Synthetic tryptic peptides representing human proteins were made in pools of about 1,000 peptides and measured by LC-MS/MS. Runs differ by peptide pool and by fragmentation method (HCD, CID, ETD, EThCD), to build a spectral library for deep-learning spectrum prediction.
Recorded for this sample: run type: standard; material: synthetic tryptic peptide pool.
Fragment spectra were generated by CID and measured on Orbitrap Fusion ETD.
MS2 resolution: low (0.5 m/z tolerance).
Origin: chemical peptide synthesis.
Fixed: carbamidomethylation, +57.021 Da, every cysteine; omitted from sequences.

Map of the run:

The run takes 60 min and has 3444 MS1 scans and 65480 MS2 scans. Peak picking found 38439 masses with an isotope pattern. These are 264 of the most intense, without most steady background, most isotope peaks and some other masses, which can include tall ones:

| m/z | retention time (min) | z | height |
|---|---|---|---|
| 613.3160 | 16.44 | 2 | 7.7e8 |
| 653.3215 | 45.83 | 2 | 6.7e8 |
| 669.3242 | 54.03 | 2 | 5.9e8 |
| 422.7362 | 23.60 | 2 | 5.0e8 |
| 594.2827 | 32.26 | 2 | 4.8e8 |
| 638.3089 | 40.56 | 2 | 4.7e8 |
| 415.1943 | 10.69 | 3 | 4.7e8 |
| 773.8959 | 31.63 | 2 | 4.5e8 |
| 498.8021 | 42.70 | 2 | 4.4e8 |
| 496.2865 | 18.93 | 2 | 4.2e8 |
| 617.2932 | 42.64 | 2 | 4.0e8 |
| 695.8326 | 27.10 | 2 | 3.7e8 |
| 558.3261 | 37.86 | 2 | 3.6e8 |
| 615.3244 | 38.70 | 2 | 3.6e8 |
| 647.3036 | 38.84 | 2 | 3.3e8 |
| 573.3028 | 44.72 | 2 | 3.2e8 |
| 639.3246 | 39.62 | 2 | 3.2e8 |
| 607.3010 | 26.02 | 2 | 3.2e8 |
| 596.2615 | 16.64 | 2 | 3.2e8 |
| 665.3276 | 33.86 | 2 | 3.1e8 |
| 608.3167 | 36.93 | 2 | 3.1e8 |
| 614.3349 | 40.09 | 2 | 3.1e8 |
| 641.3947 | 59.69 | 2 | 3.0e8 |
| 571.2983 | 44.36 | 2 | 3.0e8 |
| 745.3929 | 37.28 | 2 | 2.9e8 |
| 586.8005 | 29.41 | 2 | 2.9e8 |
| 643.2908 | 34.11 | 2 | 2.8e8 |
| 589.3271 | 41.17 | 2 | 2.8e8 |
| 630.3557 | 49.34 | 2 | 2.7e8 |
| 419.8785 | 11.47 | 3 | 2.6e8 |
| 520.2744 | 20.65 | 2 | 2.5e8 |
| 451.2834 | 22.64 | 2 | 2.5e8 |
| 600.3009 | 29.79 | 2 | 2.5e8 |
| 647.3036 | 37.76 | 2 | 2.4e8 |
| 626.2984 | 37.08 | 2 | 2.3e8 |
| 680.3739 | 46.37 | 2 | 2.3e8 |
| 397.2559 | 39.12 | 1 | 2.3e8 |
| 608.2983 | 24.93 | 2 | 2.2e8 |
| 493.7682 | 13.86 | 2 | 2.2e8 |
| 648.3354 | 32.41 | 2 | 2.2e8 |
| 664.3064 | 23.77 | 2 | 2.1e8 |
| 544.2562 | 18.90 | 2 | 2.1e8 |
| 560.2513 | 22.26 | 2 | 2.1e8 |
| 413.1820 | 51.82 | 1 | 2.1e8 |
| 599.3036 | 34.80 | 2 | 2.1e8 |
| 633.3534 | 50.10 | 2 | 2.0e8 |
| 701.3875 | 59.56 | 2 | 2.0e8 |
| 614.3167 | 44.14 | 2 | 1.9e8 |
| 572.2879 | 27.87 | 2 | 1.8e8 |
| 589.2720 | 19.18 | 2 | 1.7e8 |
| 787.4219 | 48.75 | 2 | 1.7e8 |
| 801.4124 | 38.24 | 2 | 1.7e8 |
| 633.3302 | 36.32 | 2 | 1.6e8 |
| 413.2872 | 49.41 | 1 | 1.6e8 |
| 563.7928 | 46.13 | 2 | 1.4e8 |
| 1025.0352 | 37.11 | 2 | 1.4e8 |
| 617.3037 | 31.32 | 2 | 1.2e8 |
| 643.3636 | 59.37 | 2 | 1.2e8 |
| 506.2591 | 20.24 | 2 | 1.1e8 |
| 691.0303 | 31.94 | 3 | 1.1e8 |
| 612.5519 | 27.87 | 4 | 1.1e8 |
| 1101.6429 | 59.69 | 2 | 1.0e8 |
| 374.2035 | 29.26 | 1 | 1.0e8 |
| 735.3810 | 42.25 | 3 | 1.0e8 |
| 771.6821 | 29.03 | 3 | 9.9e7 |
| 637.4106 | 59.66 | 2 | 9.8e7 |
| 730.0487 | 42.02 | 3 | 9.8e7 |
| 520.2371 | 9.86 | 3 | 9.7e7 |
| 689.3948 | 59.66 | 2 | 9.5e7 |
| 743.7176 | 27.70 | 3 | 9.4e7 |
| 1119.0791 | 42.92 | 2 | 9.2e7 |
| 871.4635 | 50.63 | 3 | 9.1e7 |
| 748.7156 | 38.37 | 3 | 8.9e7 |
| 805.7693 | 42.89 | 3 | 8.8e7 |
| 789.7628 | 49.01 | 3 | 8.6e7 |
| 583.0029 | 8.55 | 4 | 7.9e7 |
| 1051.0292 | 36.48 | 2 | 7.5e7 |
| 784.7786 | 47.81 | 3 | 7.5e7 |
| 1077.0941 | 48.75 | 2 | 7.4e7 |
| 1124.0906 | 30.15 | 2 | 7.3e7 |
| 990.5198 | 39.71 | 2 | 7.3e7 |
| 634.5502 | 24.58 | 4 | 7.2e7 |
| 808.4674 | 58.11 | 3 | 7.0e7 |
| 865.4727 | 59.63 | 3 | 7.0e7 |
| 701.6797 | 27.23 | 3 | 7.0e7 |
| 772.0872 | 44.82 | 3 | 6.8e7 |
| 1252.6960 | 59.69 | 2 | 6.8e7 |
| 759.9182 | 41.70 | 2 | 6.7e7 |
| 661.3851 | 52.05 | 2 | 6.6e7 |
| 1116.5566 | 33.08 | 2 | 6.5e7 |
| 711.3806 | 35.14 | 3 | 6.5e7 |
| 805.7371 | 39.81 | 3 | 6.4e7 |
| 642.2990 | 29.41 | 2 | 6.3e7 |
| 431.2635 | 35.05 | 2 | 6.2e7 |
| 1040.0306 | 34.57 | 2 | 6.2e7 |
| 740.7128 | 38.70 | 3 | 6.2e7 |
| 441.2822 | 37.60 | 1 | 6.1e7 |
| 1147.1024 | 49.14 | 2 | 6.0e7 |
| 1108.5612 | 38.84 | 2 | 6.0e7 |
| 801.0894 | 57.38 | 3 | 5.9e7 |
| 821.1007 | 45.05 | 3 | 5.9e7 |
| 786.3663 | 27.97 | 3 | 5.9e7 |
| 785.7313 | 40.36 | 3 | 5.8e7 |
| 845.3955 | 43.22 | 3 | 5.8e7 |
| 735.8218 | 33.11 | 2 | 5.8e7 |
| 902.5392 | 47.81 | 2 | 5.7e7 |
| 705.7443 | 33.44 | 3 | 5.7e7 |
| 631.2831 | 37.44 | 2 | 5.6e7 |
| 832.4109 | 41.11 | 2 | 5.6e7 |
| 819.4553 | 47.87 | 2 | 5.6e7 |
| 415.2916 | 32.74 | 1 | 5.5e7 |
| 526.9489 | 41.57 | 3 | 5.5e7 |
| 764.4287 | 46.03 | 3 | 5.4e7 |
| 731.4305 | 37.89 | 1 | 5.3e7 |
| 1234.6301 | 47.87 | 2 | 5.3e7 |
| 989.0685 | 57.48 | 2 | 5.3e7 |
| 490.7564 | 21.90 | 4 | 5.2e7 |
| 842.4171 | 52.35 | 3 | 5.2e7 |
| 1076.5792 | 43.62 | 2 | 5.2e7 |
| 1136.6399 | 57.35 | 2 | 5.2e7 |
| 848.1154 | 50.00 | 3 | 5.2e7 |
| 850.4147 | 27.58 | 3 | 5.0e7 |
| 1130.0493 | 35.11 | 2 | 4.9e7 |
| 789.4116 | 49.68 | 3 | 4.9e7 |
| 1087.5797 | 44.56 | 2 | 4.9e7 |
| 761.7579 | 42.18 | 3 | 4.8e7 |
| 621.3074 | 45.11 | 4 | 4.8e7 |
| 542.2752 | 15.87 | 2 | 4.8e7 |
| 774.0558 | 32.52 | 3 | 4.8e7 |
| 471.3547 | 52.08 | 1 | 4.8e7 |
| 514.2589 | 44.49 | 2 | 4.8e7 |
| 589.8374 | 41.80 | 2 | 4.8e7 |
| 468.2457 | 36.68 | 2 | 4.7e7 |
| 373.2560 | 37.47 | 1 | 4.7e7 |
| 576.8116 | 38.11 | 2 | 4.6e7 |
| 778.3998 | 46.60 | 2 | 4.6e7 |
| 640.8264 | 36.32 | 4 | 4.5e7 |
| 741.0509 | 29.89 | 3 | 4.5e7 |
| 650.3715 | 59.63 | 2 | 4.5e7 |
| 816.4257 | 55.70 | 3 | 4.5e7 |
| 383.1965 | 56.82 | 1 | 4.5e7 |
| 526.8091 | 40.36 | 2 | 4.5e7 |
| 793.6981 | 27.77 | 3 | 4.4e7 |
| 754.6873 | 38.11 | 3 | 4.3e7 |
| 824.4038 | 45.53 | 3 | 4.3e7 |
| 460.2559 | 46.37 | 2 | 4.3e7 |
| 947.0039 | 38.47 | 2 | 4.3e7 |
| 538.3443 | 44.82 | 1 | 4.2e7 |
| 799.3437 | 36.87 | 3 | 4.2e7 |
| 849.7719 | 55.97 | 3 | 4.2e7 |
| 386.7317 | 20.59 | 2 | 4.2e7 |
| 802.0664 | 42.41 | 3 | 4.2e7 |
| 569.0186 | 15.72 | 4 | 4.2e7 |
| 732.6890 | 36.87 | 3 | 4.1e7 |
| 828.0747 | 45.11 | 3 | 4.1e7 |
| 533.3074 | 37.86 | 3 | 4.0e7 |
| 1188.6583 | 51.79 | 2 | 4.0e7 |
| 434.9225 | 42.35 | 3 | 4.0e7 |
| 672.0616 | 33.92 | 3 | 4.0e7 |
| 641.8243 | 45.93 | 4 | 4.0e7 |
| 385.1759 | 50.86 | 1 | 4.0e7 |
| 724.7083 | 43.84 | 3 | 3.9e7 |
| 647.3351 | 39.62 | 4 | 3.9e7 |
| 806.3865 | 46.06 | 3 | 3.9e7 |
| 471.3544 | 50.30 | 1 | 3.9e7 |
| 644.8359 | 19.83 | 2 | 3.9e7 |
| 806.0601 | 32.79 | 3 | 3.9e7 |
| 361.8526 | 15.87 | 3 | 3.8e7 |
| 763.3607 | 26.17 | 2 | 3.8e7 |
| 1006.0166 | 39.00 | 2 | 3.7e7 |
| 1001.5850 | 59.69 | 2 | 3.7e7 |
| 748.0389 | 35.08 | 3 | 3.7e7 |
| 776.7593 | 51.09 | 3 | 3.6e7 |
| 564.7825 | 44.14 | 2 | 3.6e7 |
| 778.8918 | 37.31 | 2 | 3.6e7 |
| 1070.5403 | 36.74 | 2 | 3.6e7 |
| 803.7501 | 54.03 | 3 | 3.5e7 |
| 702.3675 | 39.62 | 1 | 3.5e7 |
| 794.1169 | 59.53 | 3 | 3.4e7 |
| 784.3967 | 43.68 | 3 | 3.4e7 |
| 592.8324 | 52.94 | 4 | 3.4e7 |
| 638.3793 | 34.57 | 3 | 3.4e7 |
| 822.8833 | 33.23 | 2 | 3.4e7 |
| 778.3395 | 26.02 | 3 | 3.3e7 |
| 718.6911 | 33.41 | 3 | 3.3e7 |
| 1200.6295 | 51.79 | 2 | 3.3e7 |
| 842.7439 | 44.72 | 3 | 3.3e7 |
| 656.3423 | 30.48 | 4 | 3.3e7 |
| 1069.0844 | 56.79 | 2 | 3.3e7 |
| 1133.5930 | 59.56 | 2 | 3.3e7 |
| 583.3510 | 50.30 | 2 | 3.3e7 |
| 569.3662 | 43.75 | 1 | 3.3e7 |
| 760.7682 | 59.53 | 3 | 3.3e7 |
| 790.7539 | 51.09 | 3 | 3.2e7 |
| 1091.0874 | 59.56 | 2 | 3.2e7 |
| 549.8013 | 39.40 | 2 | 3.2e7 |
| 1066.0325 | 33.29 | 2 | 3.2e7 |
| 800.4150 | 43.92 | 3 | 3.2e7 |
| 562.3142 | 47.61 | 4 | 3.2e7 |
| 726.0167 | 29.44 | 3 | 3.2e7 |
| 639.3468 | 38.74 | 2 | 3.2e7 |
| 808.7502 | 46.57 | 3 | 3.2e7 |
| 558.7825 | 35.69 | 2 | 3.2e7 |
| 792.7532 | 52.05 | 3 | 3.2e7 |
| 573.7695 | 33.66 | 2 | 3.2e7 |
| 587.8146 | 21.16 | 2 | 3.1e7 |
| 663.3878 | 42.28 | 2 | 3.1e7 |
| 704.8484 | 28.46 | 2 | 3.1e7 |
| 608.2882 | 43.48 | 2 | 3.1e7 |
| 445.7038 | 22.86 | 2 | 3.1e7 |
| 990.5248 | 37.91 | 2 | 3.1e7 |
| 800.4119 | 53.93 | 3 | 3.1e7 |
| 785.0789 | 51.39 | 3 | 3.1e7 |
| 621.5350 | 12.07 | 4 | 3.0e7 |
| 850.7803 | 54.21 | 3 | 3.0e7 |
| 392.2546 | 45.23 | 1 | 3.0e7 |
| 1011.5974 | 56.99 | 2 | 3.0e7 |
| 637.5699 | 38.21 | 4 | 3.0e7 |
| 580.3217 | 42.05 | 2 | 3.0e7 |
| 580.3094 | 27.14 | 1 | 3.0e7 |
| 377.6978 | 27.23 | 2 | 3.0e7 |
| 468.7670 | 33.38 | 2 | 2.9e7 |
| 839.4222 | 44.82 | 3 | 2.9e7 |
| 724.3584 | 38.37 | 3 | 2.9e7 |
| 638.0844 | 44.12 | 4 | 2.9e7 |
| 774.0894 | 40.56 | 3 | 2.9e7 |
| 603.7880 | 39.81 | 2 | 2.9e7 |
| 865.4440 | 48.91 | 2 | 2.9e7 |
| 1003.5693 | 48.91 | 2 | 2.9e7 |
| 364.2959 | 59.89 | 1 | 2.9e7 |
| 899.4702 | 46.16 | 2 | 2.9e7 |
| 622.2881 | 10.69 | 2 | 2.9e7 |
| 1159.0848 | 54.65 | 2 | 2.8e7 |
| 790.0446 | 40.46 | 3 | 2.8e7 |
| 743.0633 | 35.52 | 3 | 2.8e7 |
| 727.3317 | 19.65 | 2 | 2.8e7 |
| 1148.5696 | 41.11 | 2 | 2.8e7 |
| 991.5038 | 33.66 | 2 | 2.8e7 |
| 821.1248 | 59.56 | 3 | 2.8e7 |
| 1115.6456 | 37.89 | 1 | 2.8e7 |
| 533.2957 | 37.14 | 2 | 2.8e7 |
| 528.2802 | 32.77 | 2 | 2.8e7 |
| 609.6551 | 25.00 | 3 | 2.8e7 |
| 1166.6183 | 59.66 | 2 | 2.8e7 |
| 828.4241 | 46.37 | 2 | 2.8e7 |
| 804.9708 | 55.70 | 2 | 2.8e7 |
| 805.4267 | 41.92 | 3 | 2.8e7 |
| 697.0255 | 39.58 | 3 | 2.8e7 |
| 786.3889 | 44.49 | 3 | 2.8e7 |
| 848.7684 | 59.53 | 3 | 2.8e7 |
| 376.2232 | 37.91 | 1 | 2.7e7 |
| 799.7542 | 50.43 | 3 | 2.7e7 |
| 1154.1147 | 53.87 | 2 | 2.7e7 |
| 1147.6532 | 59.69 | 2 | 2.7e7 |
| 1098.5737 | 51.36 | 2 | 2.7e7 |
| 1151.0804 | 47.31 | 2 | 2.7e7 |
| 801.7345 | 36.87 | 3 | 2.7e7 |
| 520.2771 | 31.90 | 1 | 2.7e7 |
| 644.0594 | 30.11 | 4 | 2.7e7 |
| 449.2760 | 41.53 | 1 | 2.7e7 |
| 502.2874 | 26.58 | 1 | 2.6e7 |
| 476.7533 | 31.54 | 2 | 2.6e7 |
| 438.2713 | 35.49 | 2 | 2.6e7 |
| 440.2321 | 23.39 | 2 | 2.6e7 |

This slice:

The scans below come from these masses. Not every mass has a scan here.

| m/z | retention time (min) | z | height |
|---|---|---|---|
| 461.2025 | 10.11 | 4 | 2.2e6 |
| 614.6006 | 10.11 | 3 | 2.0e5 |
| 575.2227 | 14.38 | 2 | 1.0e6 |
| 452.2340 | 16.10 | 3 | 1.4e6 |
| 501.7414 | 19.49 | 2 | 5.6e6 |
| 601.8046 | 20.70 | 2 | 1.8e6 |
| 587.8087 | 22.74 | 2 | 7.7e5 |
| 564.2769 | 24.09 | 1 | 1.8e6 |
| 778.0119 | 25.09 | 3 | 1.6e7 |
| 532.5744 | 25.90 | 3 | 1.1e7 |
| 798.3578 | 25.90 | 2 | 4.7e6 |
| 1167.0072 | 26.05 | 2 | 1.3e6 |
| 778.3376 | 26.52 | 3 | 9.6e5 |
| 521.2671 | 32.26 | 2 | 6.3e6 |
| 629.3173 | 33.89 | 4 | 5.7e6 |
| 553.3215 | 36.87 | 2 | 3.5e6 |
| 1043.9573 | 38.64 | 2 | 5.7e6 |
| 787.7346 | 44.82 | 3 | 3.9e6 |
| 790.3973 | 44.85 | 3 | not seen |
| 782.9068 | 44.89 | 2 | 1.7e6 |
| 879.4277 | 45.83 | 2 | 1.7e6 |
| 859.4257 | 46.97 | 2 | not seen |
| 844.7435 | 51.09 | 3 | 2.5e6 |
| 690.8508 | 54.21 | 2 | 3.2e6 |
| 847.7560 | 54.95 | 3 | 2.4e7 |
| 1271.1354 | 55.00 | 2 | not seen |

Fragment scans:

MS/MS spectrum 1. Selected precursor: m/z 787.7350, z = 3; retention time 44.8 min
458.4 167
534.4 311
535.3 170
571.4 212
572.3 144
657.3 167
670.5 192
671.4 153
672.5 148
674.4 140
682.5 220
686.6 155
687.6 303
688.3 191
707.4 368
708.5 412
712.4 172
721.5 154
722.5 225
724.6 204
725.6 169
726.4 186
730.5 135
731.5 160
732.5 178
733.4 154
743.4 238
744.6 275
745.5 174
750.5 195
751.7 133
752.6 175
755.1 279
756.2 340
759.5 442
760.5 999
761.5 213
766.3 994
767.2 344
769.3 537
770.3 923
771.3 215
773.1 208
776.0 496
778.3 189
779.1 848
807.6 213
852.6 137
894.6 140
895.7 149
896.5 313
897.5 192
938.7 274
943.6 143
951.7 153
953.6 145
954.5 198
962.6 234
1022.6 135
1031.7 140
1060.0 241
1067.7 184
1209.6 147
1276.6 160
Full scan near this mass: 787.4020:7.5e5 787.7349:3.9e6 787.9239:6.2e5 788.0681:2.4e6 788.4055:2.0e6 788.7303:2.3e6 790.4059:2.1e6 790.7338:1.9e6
What it could be:
1. ELNEGDHDGLVDIM[Oxidation]VHLLAVR	0.99
Fragment ions:
458.4  y4
534.4  y9(2+)
571.4  y5
707.4  y19(3+)
708.5  y6
726.4  y13(2+)
778.3  b7-17 or b14(2+)
807.6  y7
852.6  y15(2+)
938.7  y17(2+)
943.6  b17-18(2+)
954.5  y8
1060.0  y19(2+)
1067.7  y9

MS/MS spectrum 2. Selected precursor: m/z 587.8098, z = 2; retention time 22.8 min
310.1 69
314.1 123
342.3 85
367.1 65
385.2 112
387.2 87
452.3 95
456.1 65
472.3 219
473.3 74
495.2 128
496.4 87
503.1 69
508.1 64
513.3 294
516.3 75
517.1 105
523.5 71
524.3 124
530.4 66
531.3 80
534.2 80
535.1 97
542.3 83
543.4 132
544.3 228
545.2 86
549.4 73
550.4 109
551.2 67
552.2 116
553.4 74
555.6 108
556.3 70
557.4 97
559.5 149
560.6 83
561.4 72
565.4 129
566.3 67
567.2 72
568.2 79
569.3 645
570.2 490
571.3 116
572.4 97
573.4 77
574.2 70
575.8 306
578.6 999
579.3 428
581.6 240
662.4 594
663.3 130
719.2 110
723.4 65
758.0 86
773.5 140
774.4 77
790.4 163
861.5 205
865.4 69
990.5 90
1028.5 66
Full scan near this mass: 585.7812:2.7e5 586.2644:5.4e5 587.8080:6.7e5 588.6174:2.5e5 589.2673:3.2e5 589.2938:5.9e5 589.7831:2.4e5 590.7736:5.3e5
What it could be:
1. SPEAQPIAAYK	0.99
Fragment ions:
310.1  y2
314.1  b3
367.1  b4-18
385.2  b4
452.3  y4
495.2  b5-18
513.3  b5
544.3  y10(2+)
565.4  y5
578.6  parent-18(2+)
662.4  y6
663.3  y6 iso1
723.4  b7
773.5  y7-17
774.4  y7-17 iso1
790.4  y7
861.5  y8
865.4  b9
990.5  y9
1028.5  b10

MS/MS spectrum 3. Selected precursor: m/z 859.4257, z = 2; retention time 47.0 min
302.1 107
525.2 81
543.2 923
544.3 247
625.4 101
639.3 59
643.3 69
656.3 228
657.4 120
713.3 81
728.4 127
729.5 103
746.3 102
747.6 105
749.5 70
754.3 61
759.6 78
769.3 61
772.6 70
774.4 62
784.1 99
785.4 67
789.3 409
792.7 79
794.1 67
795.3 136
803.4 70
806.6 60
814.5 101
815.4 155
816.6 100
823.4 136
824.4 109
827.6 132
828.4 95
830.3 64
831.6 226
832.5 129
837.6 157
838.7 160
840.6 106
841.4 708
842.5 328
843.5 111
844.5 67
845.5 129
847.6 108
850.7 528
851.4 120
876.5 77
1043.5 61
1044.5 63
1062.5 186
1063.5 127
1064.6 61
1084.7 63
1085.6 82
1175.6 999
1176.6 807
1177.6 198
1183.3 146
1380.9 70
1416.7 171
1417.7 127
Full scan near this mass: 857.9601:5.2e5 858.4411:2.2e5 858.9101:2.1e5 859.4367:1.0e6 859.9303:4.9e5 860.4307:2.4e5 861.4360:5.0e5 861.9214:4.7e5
What it could be:
1. GHGPVWIESVLPGSPAD	0.90
Fragment ions:
302.1  y3
525.2  y6-18
543.2  y6
544.3  y6 iso1
639.3  y7-17
656.3  y7
657.4  y7 iso1
842.5  y9
843.5  y9 iso1
850.7  parent-18(2+)
876.5  b8
1044.5  b10-18
1062.5  b10
1063.5  b10 iso1
1084.7  y11
1175.6  b11
1176.6  b11 iso1
1416.7  b14
1417.7  b14 iso1

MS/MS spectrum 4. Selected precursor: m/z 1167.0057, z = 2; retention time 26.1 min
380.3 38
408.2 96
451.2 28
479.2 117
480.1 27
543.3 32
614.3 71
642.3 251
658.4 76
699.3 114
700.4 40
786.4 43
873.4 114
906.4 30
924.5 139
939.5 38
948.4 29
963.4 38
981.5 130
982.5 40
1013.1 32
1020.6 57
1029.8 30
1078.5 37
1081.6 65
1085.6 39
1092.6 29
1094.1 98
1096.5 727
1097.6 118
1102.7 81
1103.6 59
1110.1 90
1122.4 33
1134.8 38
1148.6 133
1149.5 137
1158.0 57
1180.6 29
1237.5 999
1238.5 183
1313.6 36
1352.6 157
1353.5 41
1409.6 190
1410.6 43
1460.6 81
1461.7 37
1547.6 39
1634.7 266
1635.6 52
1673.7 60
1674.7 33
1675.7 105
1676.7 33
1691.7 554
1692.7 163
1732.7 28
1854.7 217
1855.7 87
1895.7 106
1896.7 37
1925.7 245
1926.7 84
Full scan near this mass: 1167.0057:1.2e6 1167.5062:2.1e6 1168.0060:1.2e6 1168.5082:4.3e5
What it could be:
1. GGGHVAYGPQGN[Deamidated]GCFSQGYYQK	0.99
Fragment ions:
380.3  a5
408.2  b5
451.2  a6
479.2  b6
480.1  b6 iso1
614.3  a7
642.3  b7
658.4  y5
699.3  b8
700.4  b8 iso1
786.4  y6
873.4  y7
906.4  b10-18
924.5  b10
948.4  b19(2+)
981.5  b11
982.5  b11 iso1
1013.1  y18(2+)
1020.6  y8
1078.5  b12-18
1081.6  y19(2+)
1094.1  b21(2+)
1096.5  b12
1097.6  b12 iso1
1110.1  y20(2+)
1158.0  parent-18(2+)
1180.6  y9
1237.5  y10
1238.5  y10 iso1
1313.6  b14
1352.6  y11
1353.5  y11 iso1
1409.6  y12
1410.6  y12 iso1
1460.6  b15
1461.7  b15 iso1
1547.6  b16
1634.7  y14
1635.6  y14 iso1
1673.7  y15-18
1675.7  b17
1676.7  b17 iso1
1691.7  y15
1692.7  y15 iso1
1732.7  b18
1854.7  y16
1855.7  y16 iso1
1895.7  b19
1896.7  b19 iso1
1925.7  y17
1926.7  y17 iso1

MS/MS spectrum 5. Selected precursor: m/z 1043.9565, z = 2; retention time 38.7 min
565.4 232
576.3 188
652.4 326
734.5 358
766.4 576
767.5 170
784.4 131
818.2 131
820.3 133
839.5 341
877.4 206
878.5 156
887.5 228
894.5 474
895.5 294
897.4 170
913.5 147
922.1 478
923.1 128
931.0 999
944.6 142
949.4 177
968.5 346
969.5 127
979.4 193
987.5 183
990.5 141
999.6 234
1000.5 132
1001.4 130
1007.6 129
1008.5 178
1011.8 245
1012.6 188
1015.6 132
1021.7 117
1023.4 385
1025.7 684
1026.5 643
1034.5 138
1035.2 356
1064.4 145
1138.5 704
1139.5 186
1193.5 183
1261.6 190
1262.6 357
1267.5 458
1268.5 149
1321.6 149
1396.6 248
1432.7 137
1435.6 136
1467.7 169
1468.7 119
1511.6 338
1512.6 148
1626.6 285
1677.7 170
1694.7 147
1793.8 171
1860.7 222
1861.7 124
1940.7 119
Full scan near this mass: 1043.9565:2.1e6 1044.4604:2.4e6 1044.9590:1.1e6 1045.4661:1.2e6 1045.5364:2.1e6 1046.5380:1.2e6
What it could be:
1. IISFDDEEDEQNSGDVFK	0.99
Fragment ions:
565.4  y5
576.3  b5
652.4  y6
766.4  y7
767.5  y7 iso1
820.3  b7
877.4  y8-17
887.5  y15(2+)
894.5  y8
895.5  y8 iso1
931.0  y16(2+)
949.4  b8
987.5  y17(2+)
1023.4  y9
1035.2  parent-18(2+)
1064.4  b9
1138.5  y10
1139.5  y10 iso1
1193.5  b10
1267.5  y11
1268.5  y11 iso1
1321.6  b11
1396.6  y12
1435.6  b12
1511.6  y13
1512.6  y13 iso1
1626.6  y14
1694.7  b15
1793.8  b16
1860.7  y16
1861.7  y16 iso1
1940.7  b17

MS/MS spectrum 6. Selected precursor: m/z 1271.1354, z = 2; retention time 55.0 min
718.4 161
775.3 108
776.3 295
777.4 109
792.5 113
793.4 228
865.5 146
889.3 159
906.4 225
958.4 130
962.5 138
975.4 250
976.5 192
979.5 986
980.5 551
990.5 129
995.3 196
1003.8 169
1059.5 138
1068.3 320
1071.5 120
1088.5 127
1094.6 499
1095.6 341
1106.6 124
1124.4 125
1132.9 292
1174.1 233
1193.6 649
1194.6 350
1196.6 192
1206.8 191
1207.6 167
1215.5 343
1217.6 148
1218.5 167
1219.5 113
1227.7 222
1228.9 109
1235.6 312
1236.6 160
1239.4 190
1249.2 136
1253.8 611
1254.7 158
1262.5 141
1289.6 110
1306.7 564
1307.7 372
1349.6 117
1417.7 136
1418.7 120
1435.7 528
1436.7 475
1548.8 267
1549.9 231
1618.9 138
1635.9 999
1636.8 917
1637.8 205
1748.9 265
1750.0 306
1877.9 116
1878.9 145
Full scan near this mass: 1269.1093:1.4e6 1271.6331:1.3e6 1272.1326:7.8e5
What it could be:
1. NYEEQEISLEIVDNFWGKVTK	0.99
Fragment ions:
718.4  y6
775.3  b6-18
776.3  b6-17
777.4  b6-17 iso1
793.4  b6
865.5  y7
889.3  b7-17
906.4  b7
962.5  y8-17
975.4  b8-18
979.5  y8
980.5  y8 iso1
1003.8  y17(2+)
1068.3  y18(2+)
1088.5  b9-18
1094.6  y9
1095.6  y9 iso1
1106.6  b9
1193.6  y10
1194.6  y10 iso1
1217.6  b10-18
1218.5  b10-17
1219.5  b10-17 iso1
1235.6  b10
1236.6  b10 iso1
1289.6  y11-17
1306.7  y11
1307.7  y11 iso1
1417.7  y12-18
1435.7  y12
1436.7  y12 iso1
1548.8  y13
1549.9  y13 iso1
1635.9  y14
1636.8  y14 iso1
1748.9  y15
1750.0  y15 iso1
1877.9  y16
1878.9  y16 iso1

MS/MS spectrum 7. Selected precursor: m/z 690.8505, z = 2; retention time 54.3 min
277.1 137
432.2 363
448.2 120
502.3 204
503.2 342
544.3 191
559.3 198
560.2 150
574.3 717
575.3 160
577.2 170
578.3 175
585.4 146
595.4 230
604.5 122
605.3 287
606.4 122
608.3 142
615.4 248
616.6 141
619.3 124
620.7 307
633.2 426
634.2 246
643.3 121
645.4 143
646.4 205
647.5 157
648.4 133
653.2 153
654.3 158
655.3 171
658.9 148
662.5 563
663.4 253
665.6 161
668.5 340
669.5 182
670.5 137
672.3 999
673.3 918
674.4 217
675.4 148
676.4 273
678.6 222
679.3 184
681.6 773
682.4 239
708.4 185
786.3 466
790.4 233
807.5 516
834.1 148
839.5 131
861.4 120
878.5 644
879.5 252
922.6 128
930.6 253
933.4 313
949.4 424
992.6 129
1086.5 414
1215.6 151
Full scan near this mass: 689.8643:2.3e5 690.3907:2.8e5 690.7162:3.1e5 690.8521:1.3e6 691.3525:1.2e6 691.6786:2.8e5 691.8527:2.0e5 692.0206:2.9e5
What it could be:
1. GYNLFLVAAHEF	0.99
Fragment ions:
277.1  y2-18
432.2  y3
448.2  b4
503.2  y4
574.3  y5
575.3  y5 iso1
577.2  b5-18
578.3  b5-17
655.3  y6-18
662.5  y11(2+)
673.3  y6
674.4  y6 iso1
681.6  parent-18(2+)
708.4  b6
786.3  y7
790.4  b7-17
807.5  b7
861.4  b8-17
878.5  b8
879.5  b8 iso1
933.4  y8
949.4  b9
1086.5  b10
1215.6  b11

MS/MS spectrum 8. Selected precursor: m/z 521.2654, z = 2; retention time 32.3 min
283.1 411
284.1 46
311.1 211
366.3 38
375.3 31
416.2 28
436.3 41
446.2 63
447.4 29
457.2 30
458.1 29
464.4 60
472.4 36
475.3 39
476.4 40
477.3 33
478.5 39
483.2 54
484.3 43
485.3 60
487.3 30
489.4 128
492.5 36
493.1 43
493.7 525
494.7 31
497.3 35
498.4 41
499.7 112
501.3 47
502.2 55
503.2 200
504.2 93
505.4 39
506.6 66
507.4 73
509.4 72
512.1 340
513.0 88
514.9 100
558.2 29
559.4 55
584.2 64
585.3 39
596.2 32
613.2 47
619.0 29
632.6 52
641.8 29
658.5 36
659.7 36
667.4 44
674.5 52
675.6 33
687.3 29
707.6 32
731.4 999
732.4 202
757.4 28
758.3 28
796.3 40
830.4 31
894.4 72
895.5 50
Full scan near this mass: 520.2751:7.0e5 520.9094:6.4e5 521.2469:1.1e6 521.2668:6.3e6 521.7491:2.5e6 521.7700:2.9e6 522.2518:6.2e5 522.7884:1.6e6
What it could be:
1. FYGDLAEVK	0.99
Fragment ions:
283.1  a2
311.1  b2
375.3  y3
446.2  y4
483.2  b4
512.1  parent-18(2+)
559.4  y5
596.2  b5
731.4  y7
732.4  y7 iso1
796.3  b7
894.4  y8

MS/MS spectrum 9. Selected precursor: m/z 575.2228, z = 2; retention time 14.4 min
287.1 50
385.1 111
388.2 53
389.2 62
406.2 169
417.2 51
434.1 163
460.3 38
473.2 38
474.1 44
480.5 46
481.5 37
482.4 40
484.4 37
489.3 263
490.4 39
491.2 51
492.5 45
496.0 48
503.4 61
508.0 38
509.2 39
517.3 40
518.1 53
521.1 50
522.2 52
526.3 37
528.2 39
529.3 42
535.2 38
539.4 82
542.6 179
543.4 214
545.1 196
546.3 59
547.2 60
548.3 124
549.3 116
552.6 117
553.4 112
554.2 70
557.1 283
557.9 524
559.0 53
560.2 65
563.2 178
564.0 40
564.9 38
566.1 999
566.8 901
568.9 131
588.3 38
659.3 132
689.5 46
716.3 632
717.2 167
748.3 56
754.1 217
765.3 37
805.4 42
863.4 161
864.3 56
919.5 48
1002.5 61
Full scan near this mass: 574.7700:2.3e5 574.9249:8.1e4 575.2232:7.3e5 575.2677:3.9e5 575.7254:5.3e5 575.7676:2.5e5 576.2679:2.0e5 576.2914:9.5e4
What it could be:
1. GDNFGNCGTAH	0.99
Fragment ions:
287.1  b3
385.1  y4
406.2  a4
417.2  b4-17
434.1  b4
473.2  b5-18
474.1  b5-17
489.3  y9(2+)
491.2  b5
545.1  y5
566.1  parent-18(2+)
659.3  y6
716.3  y7
717.2  y7 iso1
748.3  b7-17
765.3  b7
863.4  y8
864.3  y8 iso1

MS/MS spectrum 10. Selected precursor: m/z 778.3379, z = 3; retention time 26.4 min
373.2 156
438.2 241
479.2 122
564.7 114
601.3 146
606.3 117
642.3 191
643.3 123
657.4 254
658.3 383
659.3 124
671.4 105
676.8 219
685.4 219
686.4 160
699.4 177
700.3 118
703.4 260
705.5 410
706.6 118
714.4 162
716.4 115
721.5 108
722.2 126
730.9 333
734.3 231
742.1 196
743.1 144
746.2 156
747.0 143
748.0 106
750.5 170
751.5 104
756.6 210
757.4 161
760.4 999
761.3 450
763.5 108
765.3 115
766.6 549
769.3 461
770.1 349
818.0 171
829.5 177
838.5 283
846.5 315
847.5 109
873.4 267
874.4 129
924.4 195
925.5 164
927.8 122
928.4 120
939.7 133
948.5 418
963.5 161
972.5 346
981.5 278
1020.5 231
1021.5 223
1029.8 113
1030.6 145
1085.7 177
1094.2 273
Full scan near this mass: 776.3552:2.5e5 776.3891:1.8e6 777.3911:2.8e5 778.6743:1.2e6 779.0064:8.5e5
Same neutral mass as scan 4, in a different charge state and at about the same time. Shared peaks include scan 4's b8, b10, b11, b19(2+), b21(2+), y5, y7 and y8.
What it could be:
1. GGGHVAYGPQGN[Deamidated]GCFSQGYYQK	0.90
Fragment ions:
438.2  y3
479.2  b6
601.3  y4
642.3  b7
657.4  b14(2+)
658.3  y5
659.3  y5 iso1
671.4  a8
676.8  y11(2+)
699.4  b8
705.5  y12(2+)
730.9  b15(2+)
769.3  y13(2+)
818.0  y14(2+)
829.5  b17-18(2+)
838.5  b17(2+)
846.5  y15(2+)
873.4  y7
874.4  y7 iso1
924.4  b10
948.5  b19(2+)
963.5  y17(2+)
981.5  b11
1020.5  y8
1094.2  b21(2+)

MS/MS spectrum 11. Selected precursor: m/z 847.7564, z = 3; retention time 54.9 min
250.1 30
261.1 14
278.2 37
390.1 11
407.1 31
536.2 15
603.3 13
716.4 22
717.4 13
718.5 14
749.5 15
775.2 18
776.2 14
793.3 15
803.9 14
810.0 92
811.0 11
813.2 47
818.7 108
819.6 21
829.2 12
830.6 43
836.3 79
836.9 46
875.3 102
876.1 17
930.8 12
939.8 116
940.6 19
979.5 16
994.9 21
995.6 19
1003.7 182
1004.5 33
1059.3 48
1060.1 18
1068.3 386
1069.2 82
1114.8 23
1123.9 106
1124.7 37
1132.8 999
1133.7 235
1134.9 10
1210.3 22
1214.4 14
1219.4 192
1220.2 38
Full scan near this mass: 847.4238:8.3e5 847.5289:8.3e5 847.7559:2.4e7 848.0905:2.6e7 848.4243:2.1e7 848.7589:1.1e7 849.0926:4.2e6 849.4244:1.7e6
What it could be:
1. NYEEQEISLEIVDNFWGKVTK	0.99
Fragment ions:
250.1  a2
278.2  b2
407.1  b3
818.7  y14(2+)
875.3  y15(2+)
939.8  y16(2+)
1003.7  y17(2+)
1068.3  y18(2+)
1123.9  y19-18(2+)
1132.8  y19(2+)

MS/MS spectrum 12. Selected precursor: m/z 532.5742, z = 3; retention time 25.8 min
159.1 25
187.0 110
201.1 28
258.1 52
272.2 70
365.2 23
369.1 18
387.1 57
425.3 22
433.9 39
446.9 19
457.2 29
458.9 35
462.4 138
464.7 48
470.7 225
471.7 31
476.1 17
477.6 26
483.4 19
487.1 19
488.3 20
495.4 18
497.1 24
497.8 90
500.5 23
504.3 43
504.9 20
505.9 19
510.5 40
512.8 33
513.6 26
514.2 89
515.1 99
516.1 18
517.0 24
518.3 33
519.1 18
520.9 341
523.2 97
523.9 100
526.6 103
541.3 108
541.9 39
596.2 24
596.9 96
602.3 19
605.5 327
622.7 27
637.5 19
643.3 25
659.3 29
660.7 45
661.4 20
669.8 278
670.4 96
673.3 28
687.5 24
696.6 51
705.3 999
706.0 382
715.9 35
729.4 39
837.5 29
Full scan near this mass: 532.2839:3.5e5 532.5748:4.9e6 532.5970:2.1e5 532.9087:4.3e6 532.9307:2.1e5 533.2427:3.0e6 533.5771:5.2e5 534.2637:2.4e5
What it could be:
1. GEAEQSAGHPSEHLF	0.99
Fragment ions:
159.1  a2
187.0  b2
258.1  b3
387.1  b4
462.4  y8(2+)
470.7  y13(3+)
497.8  y9(2+)
515.1  b5
516.1  b5 iso1
541.3  y10(2+)
605.5  y11(2+)
659.3  b13(2+)
669.8  y12(2+)
673.3  b7
705.3  y13(2+)
715.9  b14(2+)
729.4  y6

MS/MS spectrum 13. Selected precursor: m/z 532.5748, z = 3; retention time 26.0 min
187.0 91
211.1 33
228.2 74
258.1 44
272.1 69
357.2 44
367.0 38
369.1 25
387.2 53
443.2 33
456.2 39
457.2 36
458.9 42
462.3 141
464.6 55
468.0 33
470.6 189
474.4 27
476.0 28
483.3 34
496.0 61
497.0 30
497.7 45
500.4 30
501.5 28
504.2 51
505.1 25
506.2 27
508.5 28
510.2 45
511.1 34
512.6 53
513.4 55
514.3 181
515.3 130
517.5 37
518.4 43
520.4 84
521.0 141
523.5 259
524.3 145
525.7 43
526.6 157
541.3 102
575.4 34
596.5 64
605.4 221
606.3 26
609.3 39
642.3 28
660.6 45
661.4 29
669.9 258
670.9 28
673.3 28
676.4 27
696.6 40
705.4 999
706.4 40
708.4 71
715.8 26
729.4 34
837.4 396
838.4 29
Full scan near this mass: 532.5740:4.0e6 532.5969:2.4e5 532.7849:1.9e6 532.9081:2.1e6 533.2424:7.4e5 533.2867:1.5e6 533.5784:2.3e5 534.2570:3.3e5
Same precursor as scan 12 and at about the same time. Shared peaks include scan 12's b7, y6, y8(2+), y10(2+), y11(2+), y12(2+), y13(2+) and y13(3+).
What it could be:
1. GEAEQSAGHPSEHLF	0.99
Fragment ions:
187.0  b2
258.1  b3
387.2  b4
462.3  y8(2+)
470.6  y13(3+)
541.3  y10(2+)
605.4  y11(2+)
669.9  y12(2+)
673.3  b7
705.4  y13(2+)
729.4  y6

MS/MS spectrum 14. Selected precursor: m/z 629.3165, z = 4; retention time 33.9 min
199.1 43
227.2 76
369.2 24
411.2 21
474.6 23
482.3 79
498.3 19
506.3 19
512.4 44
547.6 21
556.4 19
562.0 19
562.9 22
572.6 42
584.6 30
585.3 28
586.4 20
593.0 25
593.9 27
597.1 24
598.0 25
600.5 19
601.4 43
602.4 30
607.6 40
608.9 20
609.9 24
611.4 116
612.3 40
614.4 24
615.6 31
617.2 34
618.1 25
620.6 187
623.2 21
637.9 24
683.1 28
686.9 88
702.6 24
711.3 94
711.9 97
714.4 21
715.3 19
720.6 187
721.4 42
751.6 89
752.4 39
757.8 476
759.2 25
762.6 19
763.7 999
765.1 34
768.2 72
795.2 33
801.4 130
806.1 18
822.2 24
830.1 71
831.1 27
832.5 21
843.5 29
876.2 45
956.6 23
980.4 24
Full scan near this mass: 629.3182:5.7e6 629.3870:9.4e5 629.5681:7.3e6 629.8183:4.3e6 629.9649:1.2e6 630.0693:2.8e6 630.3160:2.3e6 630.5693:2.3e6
What it could be:
1. LLETFCSEIGTNHTHLLYHTK	0.99
Fragment ions:
199.1  a2
227.2  b2
686.9  y17(3+)
711.3  y12(2+)
720.6  y18(3+)
751.6  b13(2+)
757.8  y19-18(3+) or y19-17(3+)
763.7  y19(3+)
801.4  y20(3+)
832.5  y14(2+)
876.2  y15(2+)
980.4  b8

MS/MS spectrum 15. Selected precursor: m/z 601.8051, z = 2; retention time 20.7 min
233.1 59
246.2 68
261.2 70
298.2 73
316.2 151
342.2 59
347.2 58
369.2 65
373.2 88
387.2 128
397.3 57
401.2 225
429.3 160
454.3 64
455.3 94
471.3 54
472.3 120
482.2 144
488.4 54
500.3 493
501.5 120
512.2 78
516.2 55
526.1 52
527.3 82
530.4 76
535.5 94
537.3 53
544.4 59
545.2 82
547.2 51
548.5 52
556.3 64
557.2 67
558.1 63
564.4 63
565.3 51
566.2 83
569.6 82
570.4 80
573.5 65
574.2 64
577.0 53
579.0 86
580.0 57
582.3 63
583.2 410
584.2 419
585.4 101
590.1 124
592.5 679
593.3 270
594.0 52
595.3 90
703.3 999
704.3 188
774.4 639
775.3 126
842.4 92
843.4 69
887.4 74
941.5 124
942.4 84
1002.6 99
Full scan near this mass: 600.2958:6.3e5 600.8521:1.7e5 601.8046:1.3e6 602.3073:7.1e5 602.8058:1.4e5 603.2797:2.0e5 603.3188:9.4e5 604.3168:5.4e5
What it could be:
1. LSDIAPNDTTR	0.99
Fragment ions:
298.2  b3-18
316.2  b3
401.2  a4
429.3  b4
472.3  a5
482.2  b5-18
500.3  b5
545.2  y10(2+)
592.5  parent-18(2+)
703.3  y6
704.3  y6 iso1
774.4  y7
775.3  y7 iso1
887.4  y8
1002.6  y9

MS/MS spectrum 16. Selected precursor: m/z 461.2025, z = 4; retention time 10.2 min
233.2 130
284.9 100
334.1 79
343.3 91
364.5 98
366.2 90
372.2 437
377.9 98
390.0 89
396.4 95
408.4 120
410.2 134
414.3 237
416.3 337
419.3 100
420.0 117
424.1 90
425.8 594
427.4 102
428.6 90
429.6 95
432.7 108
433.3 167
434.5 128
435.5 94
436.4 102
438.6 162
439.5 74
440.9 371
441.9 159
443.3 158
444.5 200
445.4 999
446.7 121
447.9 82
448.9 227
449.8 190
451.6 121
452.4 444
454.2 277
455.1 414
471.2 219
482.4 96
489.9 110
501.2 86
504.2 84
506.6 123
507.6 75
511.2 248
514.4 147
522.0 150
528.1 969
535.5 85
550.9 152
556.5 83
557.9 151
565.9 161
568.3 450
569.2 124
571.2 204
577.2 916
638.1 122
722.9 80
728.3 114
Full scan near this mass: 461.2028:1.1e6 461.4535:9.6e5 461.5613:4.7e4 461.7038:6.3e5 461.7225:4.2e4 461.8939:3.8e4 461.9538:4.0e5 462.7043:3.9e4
What it could be:
1. LFHGGKSHYSCGGCM[Oxidation]K	0.99
Fragment ions:
233.2  a2
372.2  b10(3+)
425.8  b11(3+)
432.7  b8(2+)
454.2  y3
455.1  b4
489.9  y8(2+)
511.2  y4
514.4  b9(2+)
528.1  y14(3+)
557.9  b10(2+)
568.3  y5
569.2  y5 iso1
577.2  y15(3+)
722.9  y13(2+)
728.3  y6

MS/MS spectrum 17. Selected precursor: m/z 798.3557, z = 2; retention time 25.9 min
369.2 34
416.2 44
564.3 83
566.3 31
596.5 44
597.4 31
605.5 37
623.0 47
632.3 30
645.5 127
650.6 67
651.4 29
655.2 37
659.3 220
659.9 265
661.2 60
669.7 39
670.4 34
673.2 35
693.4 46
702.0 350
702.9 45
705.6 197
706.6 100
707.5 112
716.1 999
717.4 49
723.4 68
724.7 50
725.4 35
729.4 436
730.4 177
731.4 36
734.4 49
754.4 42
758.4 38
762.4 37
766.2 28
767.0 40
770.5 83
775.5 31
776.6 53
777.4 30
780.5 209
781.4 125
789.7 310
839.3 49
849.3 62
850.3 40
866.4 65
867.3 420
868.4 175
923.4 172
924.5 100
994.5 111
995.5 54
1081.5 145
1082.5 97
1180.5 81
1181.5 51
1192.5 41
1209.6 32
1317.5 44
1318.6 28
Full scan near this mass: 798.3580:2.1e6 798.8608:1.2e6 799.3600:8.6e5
Same neutral mass as scan 12, in a different charge state and at about the same time. The peaks in common include that scan's b7, b13(2+), b14(2+), y6, y11(2+) and y13(2+).
What it could be:
1. GEAEQSAGHPSEHLF	0.99
Fragment ions:
369.2  b4-18
416.2  y3
605.5  y11(2+)
632.3  y5
655.2  b7-18
659.3  b13(2+)
673.2  b7
705.6  y13(2+)
716.1  b14(2+)
729.4  y6
789.7  parent-18(2+)
839.3  a9
849.3  b9-18
866.4  y7
867.3  b9
868.4  b9 iso1
923.4  y8
924.5  y8 iso1
994.5  y9
995.5  y9 iso1
1081.5  y10
1082.5  y10 iso1
1180.5  b12
1181.5  b12 iso1
1192.5  y11-17
1209.6  y11
1317.5  b13
1318.6  b13 iso1

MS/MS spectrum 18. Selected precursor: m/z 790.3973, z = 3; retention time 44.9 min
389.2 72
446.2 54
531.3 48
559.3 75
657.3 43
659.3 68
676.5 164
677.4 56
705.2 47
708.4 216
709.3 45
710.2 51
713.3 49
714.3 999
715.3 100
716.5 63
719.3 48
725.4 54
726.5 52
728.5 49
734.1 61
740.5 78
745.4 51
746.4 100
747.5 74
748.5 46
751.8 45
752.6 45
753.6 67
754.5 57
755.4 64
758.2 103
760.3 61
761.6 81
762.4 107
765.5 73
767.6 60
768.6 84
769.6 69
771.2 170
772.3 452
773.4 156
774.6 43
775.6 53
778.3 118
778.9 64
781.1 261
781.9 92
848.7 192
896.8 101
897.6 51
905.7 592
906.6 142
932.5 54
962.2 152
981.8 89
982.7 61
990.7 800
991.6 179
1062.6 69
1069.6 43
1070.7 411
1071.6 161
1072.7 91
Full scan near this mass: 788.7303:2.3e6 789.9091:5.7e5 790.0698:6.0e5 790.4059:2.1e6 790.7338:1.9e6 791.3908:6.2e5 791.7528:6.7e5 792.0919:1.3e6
What it could be:
1. DLCGLNSEQILLAEVHDSNIK selected as M+1	0.85
Fragment ions:
389.2  b3
446.2  b4
676.5  y12(2+)
713.3  y6
714.3  b13(2+) or y19(3+)
740.5  y13(2+)
760.3  b7
848.7  y15(2+)
905.7  y16(2+)
962.2  y17(2+)
990.7  y18(2+)
1070.7  y19(2+)

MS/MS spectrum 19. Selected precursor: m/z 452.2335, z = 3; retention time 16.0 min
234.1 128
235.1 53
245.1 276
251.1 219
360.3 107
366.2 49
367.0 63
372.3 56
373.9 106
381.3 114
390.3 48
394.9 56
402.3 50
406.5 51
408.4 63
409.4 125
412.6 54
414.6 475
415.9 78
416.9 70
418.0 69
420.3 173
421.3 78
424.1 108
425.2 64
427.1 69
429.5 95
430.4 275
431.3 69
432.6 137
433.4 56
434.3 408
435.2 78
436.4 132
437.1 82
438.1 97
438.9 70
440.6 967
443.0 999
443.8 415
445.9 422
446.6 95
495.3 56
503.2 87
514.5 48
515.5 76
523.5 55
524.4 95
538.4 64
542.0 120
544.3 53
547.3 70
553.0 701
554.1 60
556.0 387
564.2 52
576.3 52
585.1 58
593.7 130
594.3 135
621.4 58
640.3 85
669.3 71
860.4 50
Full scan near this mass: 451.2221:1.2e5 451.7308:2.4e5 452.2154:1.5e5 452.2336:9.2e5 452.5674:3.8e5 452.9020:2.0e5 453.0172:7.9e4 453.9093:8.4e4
What it could be:
1. LHGSAASHVLHPE	0.99
Fragment ions:
245.1  y2
251.1  b2
366.2  y6(2+)
381.3  b8(2+)
414.6  y12(3+)
436.4  y8-18(2+)
446.6  parent-18(3+)
495.3  y4
524.4  y10(2+)
553.0  y11(2+)
556.0  b11(2+)
576.3  y5-18
594.3  y5
621.4  y12(2+)
860.4  b9

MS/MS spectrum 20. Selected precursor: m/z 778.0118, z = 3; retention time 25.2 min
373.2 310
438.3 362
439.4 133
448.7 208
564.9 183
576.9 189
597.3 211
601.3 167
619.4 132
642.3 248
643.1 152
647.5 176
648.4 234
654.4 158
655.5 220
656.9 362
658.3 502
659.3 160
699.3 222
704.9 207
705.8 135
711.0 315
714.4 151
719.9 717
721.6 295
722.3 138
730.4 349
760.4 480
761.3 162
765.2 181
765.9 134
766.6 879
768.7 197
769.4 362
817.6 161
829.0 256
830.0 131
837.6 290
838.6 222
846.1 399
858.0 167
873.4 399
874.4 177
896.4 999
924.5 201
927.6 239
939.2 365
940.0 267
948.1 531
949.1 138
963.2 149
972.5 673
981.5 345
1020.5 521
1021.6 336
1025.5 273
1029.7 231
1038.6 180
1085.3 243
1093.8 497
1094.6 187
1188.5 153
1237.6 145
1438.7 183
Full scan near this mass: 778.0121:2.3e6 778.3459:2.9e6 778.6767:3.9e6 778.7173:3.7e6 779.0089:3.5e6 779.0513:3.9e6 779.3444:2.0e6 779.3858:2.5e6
Against scan 10, the neutral mass is about 0.98 Da lighter. Shared peaks include that scan's y3, y4, y5, y7, y8, y14(2+), y15(2+) and y17(2+).
What it could be:
1. GGGHVAYGPQGNGCFSQGYYQK	0.99
Fragment ions:
438.3  y3
439.4  y3 iso1
576.9  b13(2+)
601.3  y4
619.4  y10(2+)
642.3  b7
656.9  b14(2+)
658.3  y5
659.3  y5 iso1
699.3  b8
704.9  y12(2+)
730.4  b15(2+)
768.7  y13(2+)
817.6  y14(2+)
829.0  b17-18(2+)
846.1  y15(2+)
873.4  y7
874.4  y7 iso1
924.5  b10
927.6  y16(2+)
948.1  b19(2+)
963.2  y17(2+)
981.5  b11
1020.5  y8
1021.6  y8 iso1
1029.7  b20(2+)
1093.8  b21(2+)
1237.6  y10

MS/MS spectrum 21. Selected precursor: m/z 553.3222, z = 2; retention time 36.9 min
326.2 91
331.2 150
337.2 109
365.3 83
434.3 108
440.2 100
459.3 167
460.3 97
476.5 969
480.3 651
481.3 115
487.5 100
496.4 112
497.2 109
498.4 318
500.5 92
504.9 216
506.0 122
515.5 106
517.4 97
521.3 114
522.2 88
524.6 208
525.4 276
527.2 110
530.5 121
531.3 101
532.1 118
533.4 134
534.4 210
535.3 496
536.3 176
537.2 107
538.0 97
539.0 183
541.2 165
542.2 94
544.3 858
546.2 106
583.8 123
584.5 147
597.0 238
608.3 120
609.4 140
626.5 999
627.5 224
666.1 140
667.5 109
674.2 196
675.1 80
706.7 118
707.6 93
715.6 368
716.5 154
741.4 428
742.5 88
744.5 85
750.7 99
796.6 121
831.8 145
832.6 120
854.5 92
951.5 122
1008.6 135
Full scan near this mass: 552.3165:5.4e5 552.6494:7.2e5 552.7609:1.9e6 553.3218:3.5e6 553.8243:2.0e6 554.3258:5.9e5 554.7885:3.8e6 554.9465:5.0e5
What it could be:
1. PGPLDQPLLR	0.99
Fragment ions:
337.2  a4
365.3  b4
476.5  y8(2+)
480.3  b5
481.3  b5 iso1
498.4  y4
504.9  y9(2+)
544.3  parent-18(2+)
608.3  b6
626.5  y5
627.5  y5 iso1
741.4  y6
742.5  y6 iso1
854.5  y7
951.5  y8
1008.6  y9

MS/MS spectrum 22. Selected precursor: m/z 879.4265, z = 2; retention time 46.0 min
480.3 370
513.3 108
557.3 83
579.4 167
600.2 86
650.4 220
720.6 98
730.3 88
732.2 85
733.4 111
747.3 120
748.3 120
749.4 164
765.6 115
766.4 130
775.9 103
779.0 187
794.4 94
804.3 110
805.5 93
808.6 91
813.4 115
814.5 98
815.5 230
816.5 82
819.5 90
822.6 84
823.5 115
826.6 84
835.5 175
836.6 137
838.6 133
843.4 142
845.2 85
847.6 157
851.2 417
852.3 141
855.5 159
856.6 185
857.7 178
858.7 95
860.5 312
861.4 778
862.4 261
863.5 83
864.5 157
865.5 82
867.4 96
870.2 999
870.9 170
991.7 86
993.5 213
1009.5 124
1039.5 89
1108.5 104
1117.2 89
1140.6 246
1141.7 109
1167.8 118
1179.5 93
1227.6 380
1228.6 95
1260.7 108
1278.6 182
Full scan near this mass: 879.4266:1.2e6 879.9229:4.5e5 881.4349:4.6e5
What it could be:
1. SGEGSLSFEDVAVGFTR	0.90
Fragment ions:
480.3  y4
513.3  b6-18
579.4  y5
600.2  b7-18
650.4  y6
747.3  b8-18
749.4  y7
864.5  y8
865.5  y8 iso1
870.2  parent-18(2+)
993.5  y9
1108.5  b11
1140.6  y10
1141.7  y10 iso1
1179.5  b12
1227.6  y11
1228.6  y11 iso1
1260.7  b13-18
1278.6  b13

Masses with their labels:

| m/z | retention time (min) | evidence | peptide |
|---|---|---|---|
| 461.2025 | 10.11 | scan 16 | LFHGGKSHYSCGGCM[Oxidation]K |
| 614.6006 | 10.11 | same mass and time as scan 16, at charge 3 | LFHGGKSHYSCGGCM[Oxidation]K |
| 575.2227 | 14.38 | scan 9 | GDNFGNCGTAH |
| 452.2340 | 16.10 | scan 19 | LHGSAASHVLHPE |
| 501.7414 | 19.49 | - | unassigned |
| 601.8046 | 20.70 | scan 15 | LSDIAPNDTTR |
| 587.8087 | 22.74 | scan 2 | SPEAQPIAAYK |
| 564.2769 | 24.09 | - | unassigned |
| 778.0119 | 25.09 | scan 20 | GGGHVAYGPQGNGCFSQGYYQK |
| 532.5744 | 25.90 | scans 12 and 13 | GEAEQSAGHPSEHLF |
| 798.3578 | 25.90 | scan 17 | GEAEQSAGHPSEHLF |
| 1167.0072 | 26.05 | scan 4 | GGGHVAYGPQGN[Deamidated]GCFSQGYYQK |
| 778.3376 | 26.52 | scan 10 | GGGHVAYGPQGN[Deamidated]GCFSQGYYQK |
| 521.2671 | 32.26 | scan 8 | FYGDLAEVK |
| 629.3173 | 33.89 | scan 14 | LLETFCSEIGTNHTHLLYHTK |
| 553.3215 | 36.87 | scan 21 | PGPLDQPLLR |
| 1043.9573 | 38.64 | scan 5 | IISFDDEEDEQNSGDVFK |
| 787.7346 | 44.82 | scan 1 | ELNEGDHDGLVDIM[Oxidation]VHLLAVR |
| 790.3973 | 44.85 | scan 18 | DLCGLNSEQILLAEVHDSNIK selected as M+1 |
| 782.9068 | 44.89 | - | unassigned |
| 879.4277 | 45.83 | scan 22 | SGEGSLSFEDVAVGFTR |
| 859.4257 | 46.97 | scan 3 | GHGPVWIESVLPGSPAD |
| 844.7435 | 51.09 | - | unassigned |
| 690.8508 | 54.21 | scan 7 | GYNLFLVAAHEF |
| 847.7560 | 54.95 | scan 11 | NYEEQEISLEIVDNFWGKVTK |
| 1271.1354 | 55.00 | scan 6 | NYEEQEISLEIVDNFWGKVTK |